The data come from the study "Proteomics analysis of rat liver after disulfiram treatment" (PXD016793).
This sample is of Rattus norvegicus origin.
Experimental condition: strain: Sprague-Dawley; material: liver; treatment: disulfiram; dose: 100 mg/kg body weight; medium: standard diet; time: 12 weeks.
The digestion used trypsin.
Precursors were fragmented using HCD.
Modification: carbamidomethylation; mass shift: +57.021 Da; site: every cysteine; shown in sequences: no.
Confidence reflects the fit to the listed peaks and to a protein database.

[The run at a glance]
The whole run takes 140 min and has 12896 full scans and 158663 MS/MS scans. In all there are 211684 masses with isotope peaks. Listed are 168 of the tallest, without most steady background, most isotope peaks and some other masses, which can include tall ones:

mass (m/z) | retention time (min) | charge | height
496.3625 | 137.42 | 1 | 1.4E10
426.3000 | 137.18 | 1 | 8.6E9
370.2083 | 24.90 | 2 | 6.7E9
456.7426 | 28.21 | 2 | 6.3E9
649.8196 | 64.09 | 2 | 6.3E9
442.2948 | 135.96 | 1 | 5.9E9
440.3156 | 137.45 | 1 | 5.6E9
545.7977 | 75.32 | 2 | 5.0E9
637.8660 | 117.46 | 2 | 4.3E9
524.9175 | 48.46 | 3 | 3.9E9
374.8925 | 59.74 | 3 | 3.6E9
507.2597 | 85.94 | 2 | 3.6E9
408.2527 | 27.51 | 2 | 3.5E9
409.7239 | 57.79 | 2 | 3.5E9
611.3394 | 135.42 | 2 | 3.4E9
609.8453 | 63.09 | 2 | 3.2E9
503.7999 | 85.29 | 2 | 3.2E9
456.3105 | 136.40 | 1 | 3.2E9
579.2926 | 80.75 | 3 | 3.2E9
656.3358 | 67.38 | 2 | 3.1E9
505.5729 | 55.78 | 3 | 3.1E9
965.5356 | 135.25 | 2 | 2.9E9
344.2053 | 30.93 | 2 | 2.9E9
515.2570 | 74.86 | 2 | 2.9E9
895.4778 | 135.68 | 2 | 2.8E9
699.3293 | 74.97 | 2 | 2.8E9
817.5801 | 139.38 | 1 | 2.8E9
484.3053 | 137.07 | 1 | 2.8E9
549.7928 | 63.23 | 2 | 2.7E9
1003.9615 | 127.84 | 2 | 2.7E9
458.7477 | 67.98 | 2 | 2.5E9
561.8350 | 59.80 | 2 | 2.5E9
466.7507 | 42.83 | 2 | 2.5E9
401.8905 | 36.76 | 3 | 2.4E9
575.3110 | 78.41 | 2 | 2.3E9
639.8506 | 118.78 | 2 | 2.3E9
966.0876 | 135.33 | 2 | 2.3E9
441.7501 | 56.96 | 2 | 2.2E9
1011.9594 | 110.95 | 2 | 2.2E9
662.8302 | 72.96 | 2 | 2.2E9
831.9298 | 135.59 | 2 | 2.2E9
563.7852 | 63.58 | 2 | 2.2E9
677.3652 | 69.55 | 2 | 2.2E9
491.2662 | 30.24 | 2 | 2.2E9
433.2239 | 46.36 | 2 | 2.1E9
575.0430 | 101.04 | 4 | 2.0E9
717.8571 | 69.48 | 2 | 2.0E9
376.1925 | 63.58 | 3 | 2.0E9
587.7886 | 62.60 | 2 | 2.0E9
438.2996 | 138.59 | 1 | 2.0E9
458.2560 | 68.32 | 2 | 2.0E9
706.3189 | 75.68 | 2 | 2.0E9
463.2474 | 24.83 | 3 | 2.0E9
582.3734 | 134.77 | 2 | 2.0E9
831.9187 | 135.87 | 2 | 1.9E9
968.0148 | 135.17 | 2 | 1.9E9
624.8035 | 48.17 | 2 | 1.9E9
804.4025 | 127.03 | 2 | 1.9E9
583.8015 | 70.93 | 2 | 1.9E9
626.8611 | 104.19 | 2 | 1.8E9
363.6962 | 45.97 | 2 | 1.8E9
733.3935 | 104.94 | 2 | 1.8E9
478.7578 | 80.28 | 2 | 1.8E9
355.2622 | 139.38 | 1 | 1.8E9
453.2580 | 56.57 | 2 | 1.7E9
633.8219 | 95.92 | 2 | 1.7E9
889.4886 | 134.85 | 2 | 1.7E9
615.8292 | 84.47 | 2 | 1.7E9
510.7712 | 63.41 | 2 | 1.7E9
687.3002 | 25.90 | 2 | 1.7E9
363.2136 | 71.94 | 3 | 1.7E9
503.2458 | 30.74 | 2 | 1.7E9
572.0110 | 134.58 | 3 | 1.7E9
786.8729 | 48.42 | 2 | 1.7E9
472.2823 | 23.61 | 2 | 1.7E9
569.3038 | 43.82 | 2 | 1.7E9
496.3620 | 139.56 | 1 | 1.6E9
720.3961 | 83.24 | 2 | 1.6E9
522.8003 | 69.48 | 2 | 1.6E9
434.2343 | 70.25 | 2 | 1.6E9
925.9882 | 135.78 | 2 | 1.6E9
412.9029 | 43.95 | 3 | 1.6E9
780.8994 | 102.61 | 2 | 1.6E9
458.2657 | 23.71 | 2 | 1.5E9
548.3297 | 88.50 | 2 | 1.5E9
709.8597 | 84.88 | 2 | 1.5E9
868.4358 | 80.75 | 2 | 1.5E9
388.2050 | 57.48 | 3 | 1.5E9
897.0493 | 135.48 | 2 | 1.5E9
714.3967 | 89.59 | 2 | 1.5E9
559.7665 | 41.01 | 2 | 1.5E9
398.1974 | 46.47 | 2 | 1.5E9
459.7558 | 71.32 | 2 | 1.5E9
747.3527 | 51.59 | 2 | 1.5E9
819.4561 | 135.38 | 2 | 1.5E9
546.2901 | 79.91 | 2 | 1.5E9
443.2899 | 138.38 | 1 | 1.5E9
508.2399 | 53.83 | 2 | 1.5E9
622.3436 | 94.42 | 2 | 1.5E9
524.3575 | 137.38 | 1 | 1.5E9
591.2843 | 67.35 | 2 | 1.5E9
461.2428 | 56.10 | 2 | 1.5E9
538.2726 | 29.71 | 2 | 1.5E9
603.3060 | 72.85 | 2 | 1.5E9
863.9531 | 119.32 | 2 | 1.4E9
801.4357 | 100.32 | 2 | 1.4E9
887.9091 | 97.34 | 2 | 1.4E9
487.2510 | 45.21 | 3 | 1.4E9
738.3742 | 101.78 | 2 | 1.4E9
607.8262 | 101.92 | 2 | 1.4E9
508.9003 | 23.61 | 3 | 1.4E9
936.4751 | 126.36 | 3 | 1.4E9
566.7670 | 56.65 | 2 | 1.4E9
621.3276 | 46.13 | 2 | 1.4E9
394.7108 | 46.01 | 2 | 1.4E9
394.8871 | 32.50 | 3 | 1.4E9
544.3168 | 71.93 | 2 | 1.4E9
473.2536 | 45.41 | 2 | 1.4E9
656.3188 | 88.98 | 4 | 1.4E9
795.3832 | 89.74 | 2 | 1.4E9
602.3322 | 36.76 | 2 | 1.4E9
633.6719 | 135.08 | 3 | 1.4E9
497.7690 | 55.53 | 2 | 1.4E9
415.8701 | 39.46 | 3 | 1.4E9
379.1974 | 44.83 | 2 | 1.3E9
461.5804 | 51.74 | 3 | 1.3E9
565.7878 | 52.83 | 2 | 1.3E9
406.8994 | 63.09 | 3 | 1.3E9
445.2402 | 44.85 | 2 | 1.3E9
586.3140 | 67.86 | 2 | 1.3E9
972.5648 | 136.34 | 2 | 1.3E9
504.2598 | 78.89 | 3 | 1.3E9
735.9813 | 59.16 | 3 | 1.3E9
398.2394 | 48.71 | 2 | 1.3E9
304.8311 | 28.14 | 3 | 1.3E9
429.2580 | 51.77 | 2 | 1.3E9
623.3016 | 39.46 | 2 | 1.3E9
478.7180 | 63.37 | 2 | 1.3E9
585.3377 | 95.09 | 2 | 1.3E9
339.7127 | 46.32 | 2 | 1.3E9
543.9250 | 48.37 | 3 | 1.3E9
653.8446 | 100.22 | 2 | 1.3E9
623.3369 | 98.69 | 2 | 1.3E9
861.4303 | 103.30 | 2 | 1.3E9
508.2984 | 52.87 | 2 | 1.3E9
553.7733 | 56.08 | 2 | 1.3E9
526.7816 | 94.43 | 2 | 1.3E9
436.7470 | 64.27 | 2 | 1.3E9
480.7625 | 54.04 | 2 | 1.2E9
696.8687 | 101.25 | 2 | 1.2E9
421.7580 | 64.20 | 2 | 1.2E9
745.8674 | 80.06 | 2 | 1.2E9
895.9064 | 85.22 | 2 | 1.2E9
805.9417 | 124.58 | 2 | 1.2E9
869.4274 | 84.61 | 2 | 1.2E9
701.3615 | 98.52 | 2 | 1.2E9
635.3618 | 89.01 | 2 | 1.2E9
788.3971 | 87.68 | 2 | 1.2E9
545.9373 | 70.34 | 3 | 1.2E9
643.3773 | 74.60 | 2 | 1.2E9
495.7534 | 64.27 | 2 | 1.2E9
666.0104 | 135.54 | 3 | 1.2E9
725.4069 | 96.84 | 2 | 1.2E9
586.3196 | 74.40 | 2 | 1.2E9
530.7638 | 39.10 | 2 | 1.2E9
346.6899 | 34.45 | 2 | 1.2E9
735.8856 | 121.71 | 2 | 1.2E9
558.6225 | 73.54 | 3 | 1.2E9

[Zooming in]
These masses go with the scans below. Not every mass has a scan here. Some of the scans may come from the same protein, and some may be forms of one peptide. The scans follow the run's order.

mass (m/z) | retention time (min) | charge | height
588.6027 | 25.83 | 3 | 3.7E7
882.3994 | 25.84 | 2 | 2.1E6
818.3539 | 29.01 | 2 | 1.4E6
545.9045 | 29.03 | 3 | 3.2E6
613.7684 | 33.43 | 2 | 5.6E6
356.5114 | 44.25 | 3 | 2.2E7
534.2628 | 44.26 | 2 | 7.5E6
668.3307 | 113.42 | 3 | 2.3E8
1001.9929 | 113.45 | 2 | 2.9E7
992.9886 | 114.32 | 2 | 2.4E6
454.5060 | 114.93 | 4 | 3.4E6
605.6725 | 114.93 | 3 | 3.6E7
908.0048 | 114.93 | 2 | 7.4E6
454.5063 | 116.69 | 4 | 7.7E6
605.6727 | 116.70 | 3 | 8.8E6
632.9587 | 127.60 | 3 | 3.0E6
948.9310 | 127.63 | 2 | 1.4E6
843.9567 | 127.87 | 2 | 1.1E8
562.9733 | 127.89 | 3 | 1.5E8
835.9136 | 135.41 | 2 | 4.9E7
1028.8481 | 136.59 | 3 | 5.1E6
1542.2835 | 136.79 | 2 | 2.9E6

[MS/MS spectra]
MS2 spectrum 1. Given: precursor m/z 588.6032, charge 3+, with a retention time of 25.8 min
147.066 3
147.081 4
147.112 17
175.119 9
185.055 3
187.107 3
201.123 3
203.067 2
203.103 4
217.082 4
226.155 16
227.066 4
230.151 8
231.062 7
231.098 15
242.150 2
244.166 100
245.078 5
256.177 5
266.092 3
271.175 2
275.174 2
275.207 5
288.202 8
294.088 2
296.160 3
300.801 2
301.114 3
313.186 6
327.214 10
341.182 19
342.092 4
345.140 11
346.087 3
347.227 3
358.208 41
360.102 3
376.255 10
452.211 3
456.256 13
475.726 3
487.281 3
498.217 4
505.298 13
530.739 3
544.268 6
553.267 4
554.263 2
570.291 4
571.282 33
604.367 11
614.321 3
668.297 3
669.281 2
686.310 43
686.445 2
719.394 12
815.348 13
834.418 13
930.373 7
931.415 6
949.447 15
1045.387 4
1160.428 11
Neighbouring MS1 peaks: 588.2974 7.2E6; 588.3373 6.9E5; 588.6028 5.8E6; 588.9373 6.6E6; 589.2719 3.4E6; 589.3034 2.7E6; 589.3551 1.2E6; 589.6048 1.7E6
Putative IDs:
1. RVAEDDEDDDVETKK: 0.99
From: Prothymosin alpha (Ptma, P06302)
Marked peaks: 147.112 y1 | 203.067 internal DD-CO | 203.103 internal ET-CO | 217.082 internal ED-CO | 227.066 internal ED-H2O | 230.151 internal TK | 231.062 internal DD | 231.098 internal ET | 245.078 internal ED | 256.177 b2 | 275.207 y2 | 327.214 b3 | 342.092 internal EDD-H2O | 346.087 internal DDD | 360.102 internal EDD | 376.255 y3 | 456.256 b4 | 505.298 y4 | 530.739 y9-H2O++ | 553.267 b5-H2O | 571.282 b5 | 604.367 y5 | 668.297 b6-H2O | 669.281 b6-NH3 | 686.310 b6 | 719.394 y6 | 815.348 b7 | 834.418 y7 | 930.373 b8 | 949.447 y8 | 1160.428 b10

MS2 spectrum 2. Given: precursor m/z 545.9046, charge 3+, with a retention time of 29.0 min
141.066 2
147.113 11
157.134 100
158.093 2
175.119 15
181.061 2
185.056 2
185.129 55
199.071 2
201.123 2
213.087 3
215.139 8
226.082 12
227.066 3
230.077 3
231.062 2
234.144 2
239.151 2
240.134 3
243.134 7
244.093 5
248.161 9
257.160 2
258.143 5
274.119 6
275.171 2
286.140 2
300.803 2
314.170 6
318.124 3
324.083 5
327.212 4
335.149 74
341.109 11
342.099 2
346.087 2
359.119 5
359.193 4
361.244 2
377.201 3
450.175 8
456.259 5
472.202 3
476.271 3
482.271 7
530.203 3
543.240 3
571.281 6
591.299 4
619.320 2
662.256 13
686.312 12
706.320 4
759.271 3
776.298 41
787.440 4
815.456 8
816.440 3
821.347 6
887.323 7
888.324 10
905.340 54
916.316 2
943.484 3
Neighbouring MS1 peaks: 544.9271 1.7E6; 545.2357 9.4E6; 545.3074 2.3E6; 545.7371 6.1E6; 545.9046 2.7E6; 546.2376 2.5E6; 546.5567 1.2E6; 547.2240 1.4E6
Relative to scan 1, the neutral mass is about 128.10 Da lighter. The peaks in common include scan 1's b3, b4, b5, b6 and y1. Shifted by that mass: that scan's y3 to 248.161 (y2 here), y4 to 377.201 (y3 here), y5 to 476.271 (y4 here), y6 to 591.299 (y5 here), y7 to 706.320 (y6 here).
Putative IDs:
1. RVAEDDEDDDVETK: 0.99
From: Prothymosin alpha (Ptma, P06302)
Marked peaks: 147.113 y1 | 239.151 b2-NH3 | 248.161 y2 | 286.140 b5++ | 327.212 b3 | 335.149 b6-NH3++ | 346.087 internal DDD | 359.193 y3-H2O | 377.201 y3 | 456.259 b4 | 476.271 y4 | 571.281 b5 | 591.299 y5 | 686.312 b6 | 706.320 y6 | 821.347 y7

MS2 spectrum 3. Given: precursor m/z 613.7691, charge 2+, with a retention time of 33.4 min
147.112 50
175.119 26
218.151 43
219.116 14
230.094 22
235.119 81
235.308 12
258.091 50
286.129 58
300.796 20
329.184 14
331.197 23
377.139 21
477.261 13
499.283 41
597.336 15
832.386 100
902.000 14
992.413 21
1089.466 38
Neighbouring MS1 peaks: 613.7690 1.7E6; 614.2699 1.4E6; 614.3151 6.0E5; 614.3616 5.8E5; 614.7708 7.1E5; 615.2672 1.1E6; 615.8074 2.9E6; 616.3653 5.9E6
Putative IDs:
1. HPCPLCDEAK: 0.99
From: Glutaredoxin-like protein (C18h5orf63, A0ABK0L350)
Marked peaks: 147.112 y1 | 218.151 y2 | 230.094 internal PC-CO | 235.119 b2 | 258.091 internal PC | 329.184 y3-H2O | 377.139 b3-H2O | 832.386 y7 | 992.413 y8 | 1089.466 y9

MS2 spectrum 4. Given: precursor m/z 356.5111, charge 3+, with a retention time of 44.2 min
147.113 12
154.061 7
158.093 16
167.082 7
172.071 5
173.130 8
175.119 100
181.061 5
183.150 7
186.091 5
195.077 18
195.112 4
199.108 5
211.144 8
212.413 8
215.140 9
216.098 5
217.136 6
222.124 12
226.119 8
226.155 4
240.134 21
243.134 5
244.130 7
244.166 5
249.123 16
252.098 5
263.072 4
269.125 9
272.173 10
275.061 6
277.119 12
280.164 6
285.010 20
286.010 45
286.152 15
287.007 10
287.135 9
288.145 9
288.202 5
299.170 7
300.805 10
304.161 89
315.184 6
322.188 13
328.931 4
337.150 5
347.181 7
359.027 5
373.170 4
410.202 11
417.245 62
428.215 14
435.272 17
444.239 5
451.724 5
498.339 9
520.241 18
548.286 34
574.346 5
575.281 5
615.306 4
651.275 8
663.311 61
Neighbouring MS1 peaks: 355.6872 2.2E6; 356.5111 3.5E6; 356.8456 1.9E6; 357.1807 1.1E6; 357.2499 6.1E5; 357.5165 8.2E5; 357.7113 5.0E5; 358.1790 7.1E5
Putative IDs:
1. FEKDMIER: 0.99
From: 2,4-dienoyl-CoA reductase [(3E)-enoyl-CoA-producing], mitochondrial (Decr1, Q64591)
Marked peaks: 158.093 y1-NH3 | 175.119 y1 | 215.140 internal IE-CO | 243.134 internal IE | 244.130 internal KD | 249.123 a2 | 277.119 b2 | 286.152 y2-H2O | 287.135 y2-NH3 | 304.161 y2 | 373.170 internal EKD | 417.245 y3 | 451.724 y7-H2O++ | 520.241 b4 | 548.286 y4 | 651.275 b5 | 663.311 y5

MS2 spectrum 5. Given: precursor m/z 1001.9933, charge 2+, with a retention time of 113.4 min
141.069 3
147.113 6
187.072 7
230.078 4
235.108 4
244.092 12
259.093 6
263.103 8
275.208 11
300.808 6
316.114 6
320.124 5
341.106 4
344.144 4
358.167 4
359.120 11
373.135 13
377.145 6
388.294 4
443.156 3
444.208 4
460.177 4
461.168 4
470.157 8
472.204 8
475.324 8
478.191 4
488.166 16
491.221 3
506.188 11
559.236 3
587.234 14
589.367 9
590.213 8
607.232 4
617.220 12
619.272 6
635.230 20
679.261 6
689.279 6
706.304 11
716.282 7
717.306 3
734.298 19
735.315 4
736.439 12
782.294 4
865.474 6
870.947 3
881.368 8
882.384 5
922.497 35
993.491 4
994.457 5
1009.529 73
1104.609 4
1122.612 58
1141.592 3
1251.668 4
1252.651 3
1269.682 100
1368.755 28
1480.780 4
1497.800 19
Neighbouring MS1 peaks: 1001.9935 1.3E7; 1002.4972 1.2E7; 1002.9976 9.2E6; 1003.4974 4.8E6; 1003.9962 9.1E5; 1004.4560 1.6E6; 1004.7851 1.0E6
Putative IDs:
1. FDGGEEVFLSGEFNSLKK: 0.99
From: 2,4-dienoyl-CoA reductase [(3E)-enoyl-CoA-producing], mitochondrial (Decr1, Q64591)
Marked peaks: 147.113 y1 | 187.072 internal GE | 230.078 internal DGG | 235.108 a2 | 244.092 internal GGE | 259.093 internal EE | 263.103 b2 | 275.208 y2 | 316.114 internal GEE | 320.124 b3 | 359.120 internal DGGE | 373.135 internal GGEE | 377.145 b4 | 388.294 y3 | 475.324 y4 | 478.191 a5 | 506.188 b5 | 589.367 y5 | 607.232 a6 | 617.220 b6-H2O | 635.230 b6 | 706.304 a7 | 716.282 b7-H2O | 734.298 b7 | 736.439 y6 | 865.474 y7 | 870.947 y16++ | 881.368 b8 | 922.497 y8 | 993.491 precursor-NH3++ | 994.457 b9 | 1009.529 y9 | 1104.609 y10-H2O | 1122.612 y10 | 1251.668 y11-H2O | 1252.651 y11-NH3 | 1269.682 y11 | 1368.755 y12 | 1480.780 y13-NH3 | 1497.800 y13

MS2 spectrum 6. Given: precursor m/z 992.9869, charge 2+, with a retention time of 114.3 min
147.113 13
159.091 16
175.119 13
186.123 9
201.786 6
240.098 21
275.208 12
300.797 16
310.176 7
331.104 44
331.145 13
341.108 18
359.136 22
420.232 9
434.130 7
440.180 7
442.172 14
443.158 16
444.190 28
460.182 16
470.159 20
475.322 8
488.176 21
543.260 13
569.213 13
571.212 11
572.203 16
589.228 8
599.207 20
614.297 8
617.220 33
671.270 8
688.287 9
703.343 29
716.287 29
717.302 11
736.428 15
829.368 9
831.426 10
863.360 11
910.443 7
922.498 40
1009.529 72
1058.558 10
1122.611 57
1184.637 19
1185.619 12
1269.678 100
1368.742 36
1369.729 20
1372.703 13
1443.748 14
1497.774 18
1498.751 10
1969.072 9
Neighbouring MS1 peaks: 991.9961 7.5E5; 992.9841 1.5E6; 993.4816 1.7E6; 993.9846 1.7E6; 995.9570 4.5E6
Relative to scan 5, the neutral mass is about 18.01 Da lighter. Recurring here: that scan's y4, y6, y8, y9, y10, y11, y12 and y13. Shifted by that mass: that scan's b4 to 359.136, b5 to 488.176, b6 to 617.220, b7 to 716.287, b8 to 863.360.
Putative IDs:
1. FD[Dehydrated]GGEEVFLSGEFNSLKK: 0.80
2. FDGGE[Dehydrated]EVFLSGEFNSLKK: 0.05
3. other: 0.15
The peaks do not settle the modification site.
From: 2,4-dienoyl-CoA reductase [(3E)-enoyl-CoA-producing], mitochondrial (Decr1, Q64591)
Marked peaks (best match): 147.113 y1 | 275.208 y2 | 341.108 internal D[Dehydrated]GGE | 359.136 b4 | 460.182 a5 | 470.159 b5-H2O | 475.322 y4 | 488.176 b5 | 589.228 a6 | 599.207 b6-H2O | 617.220 b6 | 716.287 b7 | 736.428 y6 | 863.360 b8 | 910.443 y17-H2O++ | 922.498 y8 | 1009.529 y9 | 1122.611 y10 | 1269.678 y11 | 1368.742 y12 | 1497.774 y13

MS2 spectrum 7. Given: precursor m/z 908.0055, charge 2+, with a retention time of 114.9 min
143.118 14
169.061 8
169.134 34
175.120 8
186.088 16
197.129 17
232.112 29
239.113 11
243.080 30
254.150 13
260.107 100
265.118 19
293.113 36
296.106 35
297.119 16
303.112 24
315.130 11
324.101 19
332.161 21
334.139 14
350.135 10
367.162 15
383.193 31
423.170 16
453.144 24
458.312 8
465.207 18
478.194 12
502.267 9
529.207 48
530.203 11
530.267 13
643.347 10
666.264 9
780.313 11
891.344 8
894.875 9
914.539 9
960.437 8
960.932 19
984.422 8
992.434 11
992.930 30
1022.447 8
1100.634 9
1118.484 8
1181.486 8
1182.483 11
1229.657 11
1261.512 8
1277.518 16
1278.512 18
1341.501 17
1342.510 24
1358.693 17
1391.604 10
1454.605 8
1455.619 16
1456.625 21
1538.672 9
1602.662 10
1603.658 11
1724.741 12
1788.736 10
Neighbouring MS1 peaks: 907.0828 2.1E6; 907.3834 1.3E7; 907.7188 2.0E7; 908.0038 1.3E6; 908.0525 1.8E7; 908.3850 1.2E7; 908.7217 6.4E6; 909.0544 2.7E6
Putative IDs:
1. KVTKEEWDVIEGLIR: 0.90
From: 2,4-dienoyl-CoA reductase [(3E)-enoyl-CoA-producing], mitochondrial (Decr1, Q64591)
Marked peaks: 175.120 y1 | 458.312 y4 | 914.539 y8 | 1229.657 y10 | 1358.693 y11

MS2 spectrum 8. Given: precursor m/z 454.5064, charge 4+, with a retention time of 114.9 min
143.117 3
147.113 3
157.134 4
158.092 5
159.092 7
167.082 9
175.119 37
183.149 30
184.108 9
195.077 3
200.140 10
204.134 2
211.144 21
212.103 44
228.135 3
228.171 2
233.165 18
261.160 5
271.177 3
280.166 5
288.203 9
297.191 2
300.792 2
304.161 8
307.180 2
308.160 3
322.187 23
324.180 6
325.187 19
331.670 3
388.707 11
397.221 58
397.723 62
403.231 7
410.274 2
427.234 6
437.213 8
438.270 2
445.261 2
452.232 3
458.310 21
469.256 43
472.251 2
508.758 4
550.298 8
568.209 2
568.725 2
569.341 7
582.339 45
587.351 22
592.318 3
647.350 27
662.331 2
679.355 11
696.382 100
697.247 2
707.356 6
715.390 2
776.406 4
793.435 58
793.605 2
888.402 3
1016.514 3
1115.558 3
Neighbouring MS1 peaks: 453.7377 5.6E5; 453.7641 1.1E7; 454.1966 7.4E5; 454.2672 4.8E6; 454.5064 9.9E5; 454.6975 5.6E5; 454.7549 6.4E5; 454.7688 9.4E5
Putative IDs:
1. KVTKEEWDVIEGLIR: 0.99
From: 2,4-dienoyl-CoA reductase [(3E)-enoyl-CoA-producing], mitochondrial (Decr1, Q64591)
Marked peaks: 158.092 y1-NH3 | 159.092 imm(W) | 175.119 y1 | 211.144 b2-NH3 | 228.171 b2 | 271.177 y2-NH3 | 288.203 y2 | 458.310 y4 | 472.251 b12+++ | 508.758 b8++ | 569.341 y5-H2O | 587.351 y5 | 679.355 b11++ | 715.390 b6 | 1016.514 b8
Apparently also in the isolation window: LPNLFFR (2+, m/z 453.76): 322.187 y2 | 325.187 b3 | 438.270 b4 | 469.256 y3 | 582.339 y4 | 696.382 y5 | 793.435 y6

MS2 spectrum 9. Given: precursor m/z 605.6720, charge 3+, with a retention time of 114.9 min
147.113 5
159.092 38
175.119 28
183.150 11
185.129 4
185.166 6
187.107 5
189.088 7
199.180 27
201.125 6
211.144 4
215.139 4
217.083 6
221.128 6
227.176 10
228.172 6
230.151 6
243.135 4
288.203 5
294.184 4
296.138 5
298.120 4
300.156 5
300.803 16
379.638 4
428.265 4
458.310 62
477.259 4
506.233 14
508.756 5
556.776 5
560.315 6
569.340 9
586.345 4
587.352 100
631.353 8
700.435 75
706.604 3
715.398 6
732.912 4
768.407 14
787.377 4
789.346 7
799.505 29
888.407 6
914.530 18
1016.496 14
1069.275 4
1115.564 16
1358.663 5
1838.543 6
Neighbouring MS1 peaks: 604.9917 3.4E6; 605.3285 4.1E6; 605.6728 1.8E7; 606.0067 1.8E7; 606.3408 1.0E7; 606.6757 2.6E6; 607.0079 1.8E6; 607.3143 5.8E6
The same neutral mass as scan 7, at another charge and at about the same time. Recurring here: scan 7's y1, y4 and y8.
Putative IDs:
1. KVTKEEWDVIEGLIR: 0.99
From: 2,4-dienoyl-CoA reductase [(3E)-enoyl-CoA-producing], mitochondrial (Decr1, Q64591)
Marked peaks: 159.092 imm(W) | 175.119 y1 | 199.180 internal LI-CO | 201.125 internal VT | 211.144 b2-NH3 | 215.139 internal IE-CO | 227.176 internal LI | 228.172 b2 | 230.151 internal TK | 243.135 internal IE | 288.203 y2 | 294.184 y5++ | 300.156 internal IEG | 458.310 y4 | 508.756 b8++ | 587.352 y5 | 700.435 y6 | 715.398 b6 | 799.505 y7 | 914.530 y8 | 1016.496 b8 | 1115.564 b9

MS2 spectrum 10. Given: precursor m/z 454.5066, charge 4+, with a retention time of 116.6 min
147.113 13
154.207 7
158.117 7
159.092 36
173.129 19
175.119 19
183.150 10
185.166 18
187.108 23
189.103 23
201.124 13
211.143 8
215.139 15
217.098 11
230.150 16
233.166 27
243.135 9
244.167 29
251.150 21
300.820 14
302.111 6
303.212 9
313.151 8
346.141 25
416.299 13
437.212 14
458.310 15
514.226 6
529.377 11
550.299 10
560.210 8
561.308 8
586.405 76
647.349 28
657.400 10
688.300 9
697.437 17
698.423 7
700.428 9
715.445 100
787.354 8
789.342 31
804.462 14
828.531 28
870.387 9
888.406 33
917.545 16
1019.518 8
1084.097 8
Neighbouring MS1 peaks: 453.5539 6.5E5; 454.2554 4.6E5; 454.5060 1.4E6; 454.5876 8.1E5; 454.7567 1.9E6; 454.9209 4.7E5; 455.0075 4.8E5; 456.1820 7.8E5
Putative IDs:
1. VTKEEWDVIEGLIRK: 0.99
From: 2,4-dienoyl-CoA reductase [(3E)-enoyl-CoA-producing], mitochondrial (Decr1, Q64591)
Marked peaks: 147.113 y1 | 159.092 imm(W) | 173.129 a2 | 201.124 b2 | 215.139 internal IE-CO | 230.150 internal TK | 243.135 internal IE | 302.111 internal WD | 303.212 y2 | 416.299 y3 | 529.377 y4 | 586.405 y5 | 697.437 y6-H2O | 698.423 y6-NH3 | 715.445 y6 | 828.531 y7 | 870.387 b7-H2O | 888.406 b7

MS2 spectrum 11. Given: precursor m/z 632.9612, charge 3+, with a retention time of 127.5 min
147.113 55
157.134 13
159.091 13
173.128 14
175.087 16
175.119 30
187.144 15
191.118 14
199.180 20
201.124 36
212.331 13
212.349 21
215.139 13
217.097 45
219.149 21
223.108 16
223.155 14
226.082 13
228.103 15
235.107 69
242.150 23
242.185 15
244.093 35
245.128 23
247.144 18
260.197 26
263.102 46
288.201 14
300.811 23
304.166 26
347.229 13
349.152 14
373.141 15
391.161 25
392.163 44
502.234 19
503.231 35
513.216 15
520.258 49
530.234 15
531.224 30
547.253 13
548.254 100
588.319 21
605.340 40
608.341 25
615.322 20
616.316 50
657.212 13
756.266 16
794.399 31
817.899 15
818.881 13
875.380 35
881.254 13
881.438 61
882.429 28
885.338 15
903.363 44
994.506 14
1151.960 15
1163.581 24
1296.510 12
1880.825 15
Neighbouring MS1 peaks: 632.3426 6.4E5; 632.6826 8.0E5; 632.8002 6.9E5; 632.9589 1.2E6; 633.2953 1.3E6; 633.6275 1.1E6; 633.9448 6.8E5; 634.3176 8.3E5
Against scan 5, this peptide measures about 106.11 Da lighter. Shared peaks include that scan's b2 and y1. Shifted by that mass, divided by the ion's charge: that scan's y16++ to 817.899 (y15++ here).
Putative IDs:
1. FDGGEEVFLSGEFNSLK plus a sodium ion in place of a proton (+21.982 Da), site not determined: 0.90
From: 2,4-dienoyl-CoA reductase [(3E)-enoyl-CoA-producing], mitochondrial (Decr1, Q64591)
Marked peaks: 147.113 y1 | 235.107 a2 | 242.185 y2-H2O | 260.197 y2 | 263.102 b2 | 347.229 y3 | 349.152 internal FNS | 391.161 internal EFN | 608.341 y5 | 657.212 b6 | 794.399 y7 | 817.899 y15++ | 881.438 y8 | 885.338 b8-H2O | 903.363 b8 | 994.506 y9

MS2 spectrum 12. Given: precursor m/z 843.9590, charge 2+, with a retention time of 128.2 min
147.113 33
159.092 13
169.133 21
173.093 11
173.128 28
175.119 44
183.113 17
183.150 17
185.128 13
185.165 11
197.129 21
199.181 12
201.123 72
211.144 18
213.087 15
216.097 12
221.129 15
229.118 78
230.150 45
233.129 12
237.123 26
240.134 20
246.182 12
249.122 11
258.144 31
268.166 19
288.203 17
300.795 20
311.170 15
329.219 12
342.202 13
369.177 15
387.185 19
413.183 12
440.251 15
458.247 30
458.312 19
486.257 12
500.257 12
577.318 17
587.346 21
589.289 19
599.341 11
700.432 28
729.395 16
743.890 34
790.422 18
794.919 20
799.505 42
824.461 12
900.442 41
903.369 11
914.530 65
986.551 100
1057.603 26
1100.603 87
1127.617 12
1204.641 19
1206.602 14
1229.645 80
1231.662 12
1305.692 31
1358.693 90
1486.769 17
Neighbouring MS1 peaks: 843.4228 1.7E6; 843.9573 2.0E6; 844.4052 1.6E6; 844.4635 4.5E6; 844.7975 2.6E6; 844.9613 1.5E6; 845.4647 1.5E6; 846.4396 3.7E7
Relative to scan 9, this peptide measures about 128.09 Da lighter. Shared peaks include that scan's y1, y2, y4, y5, y6, y7 and y8.
Putative IDs:
1. VTKEEWDVIEGLIR: 0.99
From: 2,4-dienoyl-CoA reductase [(3E)-enoyl-CoA-producing], mitochondrial (Decr1, Q64591)
Marked peaks: 159.092 imm(W) | 173.128 a2 | 175.119 y1 | 183.113 b2-H2O | 201.123 b2 | 230.150 internal TK | 240.134 internal KE-H2O | 258.144 internal KE | 288.203 y2 | 329.219 b3 | 342.202 internal VIE | 369.177 internal KEE-H2O | 387.185 internal KEE | 440.251 b4-H2O | 458.312 y4 | 587.346 y5 | 700.432 y6 | 743.890 y12++ | 799.505 y7 | 914.530 y8 | 1100.603 y9 | 1229.645 y10 | 1358.693 y11 | 1486.769 y12

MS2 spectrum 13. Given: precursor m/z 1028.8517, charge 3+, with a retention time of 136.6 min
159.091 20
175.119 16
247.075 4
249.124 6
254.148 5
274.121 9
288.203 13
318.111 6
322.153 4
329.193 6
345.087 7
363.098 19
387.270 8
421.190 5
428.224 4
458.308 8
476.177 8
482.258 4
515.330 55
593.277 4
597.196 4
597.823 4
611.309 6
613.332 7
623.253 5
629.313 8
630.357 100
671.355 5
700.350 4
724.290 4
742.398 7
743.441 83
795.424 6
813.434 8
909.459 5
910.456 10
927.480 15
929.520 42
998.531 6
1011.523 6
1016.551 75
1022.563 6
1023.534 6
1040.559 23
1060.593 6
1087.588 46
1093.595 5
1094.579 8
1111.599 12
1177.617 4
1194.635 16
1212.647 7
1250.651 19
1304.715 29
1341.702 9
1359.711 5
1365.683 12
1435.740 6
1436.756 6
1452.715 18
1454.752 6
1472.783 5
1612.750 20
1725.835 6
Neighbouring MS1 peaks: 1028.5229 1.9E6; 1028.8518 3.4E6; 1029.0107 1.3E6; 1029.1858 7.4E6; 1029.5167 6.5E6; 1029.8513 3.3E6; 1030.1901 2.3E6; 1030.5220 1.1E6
Putative IDs:
1. LGTVEELANLATFLCSDYASWIN[Deamidated]GAVIR: 0.99
From: 2,4-dienoyl-CoA reductase [(3E)-enoyl-CoA-producing], mitochondrial (Decr1, Q64591)
Marked peaks: 159.091 imm(W) | 175.119 y1 | 249.124 internal TF | 254.148 b3-H2O | 274.121 internal LC | 288.203 y2 | 345.087 internal CSD-H2O | 363.098 internal CSD | 387.270 y3 | 421.190 internal FLC | 458.308 y4 | 476.177 internal LCSD | 482.258 b5-H2O | 515.330 y5 | 611.309 b6-H2O | 613.332 y6-NH3 | 629.313 b6 | 630.357 y6 | 742.398 b7 | 743.441 y7 | 795.424 b8-H2O | 813.434 b8 | 909.459 b9-H2O | 910.456 b9-NH3 | 927.480 b9 | 929.520 y8 | 1016.551 y9 | 1023.534 b10-NH3 | 1040.559 b10 | 1087.588 y10 | 1093.595 b11-H2O | 1094.579 b11-NH3 | 1111.599 b11 | 1194.635 b12-H2O | 1212.647 b12 | 1250.651 y11 | 1341.702 b13-H2O | 1359.711 b13 | 1365.683 y12 | 1452.715 y13 | 1612.750 y14 | 1725.835 y15

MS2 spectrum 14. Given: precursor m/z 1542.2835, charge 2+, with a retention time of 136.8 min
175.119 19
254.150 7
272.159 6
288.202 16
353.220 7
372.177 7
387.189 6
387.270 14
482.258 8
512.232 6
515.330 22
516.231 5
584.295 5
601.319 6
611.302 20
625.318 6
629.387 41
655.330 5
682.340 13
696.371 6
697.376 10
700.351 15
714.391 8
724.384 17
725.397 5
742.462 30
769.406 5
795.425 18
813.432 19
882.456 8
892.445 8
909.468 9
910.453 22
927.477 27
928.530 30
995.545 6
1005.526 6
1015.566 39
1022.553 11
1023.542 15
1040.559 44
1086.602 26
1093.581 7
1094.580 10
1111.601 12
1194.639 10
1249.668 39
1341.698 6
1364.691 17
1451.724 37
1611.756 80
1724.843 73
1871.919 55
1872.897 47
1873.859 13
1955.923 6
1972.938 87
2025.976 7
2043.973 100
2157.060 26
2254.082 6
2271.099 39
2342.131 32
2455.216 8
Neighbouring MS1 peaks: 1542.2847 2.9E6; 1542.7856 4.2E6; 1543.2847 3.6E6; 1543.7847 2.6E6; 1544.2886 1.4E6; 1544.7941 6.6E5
Against scan 13, the neutral mass is about 0.98 Da lighter. Shared peaks include scan 13's b8, b9, b10, b11, y1, y2, y3 and y5. Shifted by that mass: scan 13's y7 to 742.462, y8 to 928.530, y9 to 1015.566, y10 to 1086.602, y11 to 1249.668.
Putative IDs:
1. LGTVEELANLATFLCSDYASWINGAVIR: 0.98
From: 2,4-dienoyl-CoA reductase [(3E)-enoyl-CoA-producing], mitochondrial (Decr1, Q64591)
Marked peaks: 175.119 y1 | 254.150 b3-H2O | 272.159 b3 | 288.202 y2 | 353.220 b4-H2O | 372.177 internal EEL | 387.189 internal GTVE | 387.270 y3 | 482.258 b5-H2O | 515.330 y5 | 611.302 b6-H2O | 724.384 b7-H2O | 742.462 y7 | 795.425 b8-H2O | 813.432 b8 | 909.468 b9-H2O | 910.453 b9-NH3 | 927.477 b9 | 928.530 y8 | 1015.566 y9 | 1022.553 b10-H2O | 1023.542 b10-NH3 | 1040.559 b10 | 1086.602 y10 | 1093.581 b11-H2O | 1094.580 b11-NH3 | 1111.601 b11 | 1194.639 b12-H2O | 1249.668 y11 | 1341.698 b13-H2O | 1364.691 y12 | 1451.724 y13 | 1611.756 y14 | 1724.843 y15 | 1871.919 y16 | 1955.923 y17-NH3 | 1972.938 y17 | 2025.976 y18-H2O | 2043.973 y18 | 2157.060 y19 | 2254.082 y20-NH3 | 2271.099 y20

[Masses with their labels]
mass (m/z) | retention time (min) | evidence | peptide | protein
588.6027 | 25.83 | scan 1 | RVAEDDEDDDVETKK | Ptma
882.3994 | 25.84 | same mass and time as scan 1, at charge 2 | RVAEDDEDDDVETKK | Ptma
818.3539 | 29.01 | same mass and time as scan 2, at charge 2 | RVAEDDEDDDVETK | Ptma
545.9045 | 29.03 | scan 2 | RVAEDDEDDDVETK | Ptma
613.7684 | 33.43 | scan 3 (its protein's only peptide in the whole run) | HPCPLCDEAK | C18h5orf63 (rests on one peptide)
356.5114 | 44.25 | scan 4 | FEKDMIER | Decr1
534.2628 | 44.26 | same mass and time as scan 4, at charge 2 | FEKDMIER | Decr1
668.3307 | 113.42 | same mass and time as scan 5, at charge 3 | FDGGEEVFLSGEFNSLKK | Decr1
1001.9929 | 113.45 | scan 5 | FDGGEEVFLSGEFNSLKK | Decr1
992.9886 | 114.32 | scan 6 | FD[Dehydrated]GGEEVFLSGEFNSLKK (site uncertain) | Decr1
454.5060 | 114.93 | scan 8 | KVTKEEWDVIEGLIR | Decr1
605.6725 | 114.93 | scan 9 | KVTKEEWDVIEGLIR | Decr1
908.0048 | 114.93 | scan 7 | KVTKEEWDVIEGLIR | Decr1
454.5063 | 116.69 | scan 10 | VTKEEWDVIEGLIRK | Decr1
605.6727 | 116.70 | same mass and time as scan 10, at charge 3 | VTKEEWDVIEGLIRK | Decr1
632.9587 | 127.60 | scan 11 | FDGGEEVFLSGEFNSLK and a sodium ion in place of a proton (+21.982 Da), position not fixed by the fragments | Decr1
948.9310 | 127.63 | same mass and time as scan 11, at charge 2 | FDGGEEVFLSGEFNSLK + a sodium ion in place of a proton (+21.982 Da) (site open) | Decr1
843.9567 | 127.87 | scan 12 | VTKEEWDVIEGLIR | Decr1
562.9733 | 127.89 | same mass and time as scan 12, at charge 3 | VTKEEWDVIEGLIR | Decr1
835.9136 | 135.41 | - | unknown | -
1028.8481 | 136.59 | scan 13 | LGTVEELANLATFLCSDYASWIN[Deamidated]GAVIR | Decr1
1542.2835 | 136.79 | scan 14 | LGTVEELANLATFLCSDYASWINGAVIR | Decr1

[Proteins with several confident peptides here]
- Scans 1 and 2: 2 peptides of Prothymosin alpha (Ptma, P06302). These scans cover residues 90-104 of its 112 residues.
- Scans 4, 5, 6, 7, 8, 9, 10, 11, 12, 13 and 14: 7 peptides of 2,4-dienoyl-CoA reductase [(3E)-enoyl-CoA-producing], mitochondrial (Decr1, Q64591). These scans cover residues 258-265 and 271-331 of its 335 residues.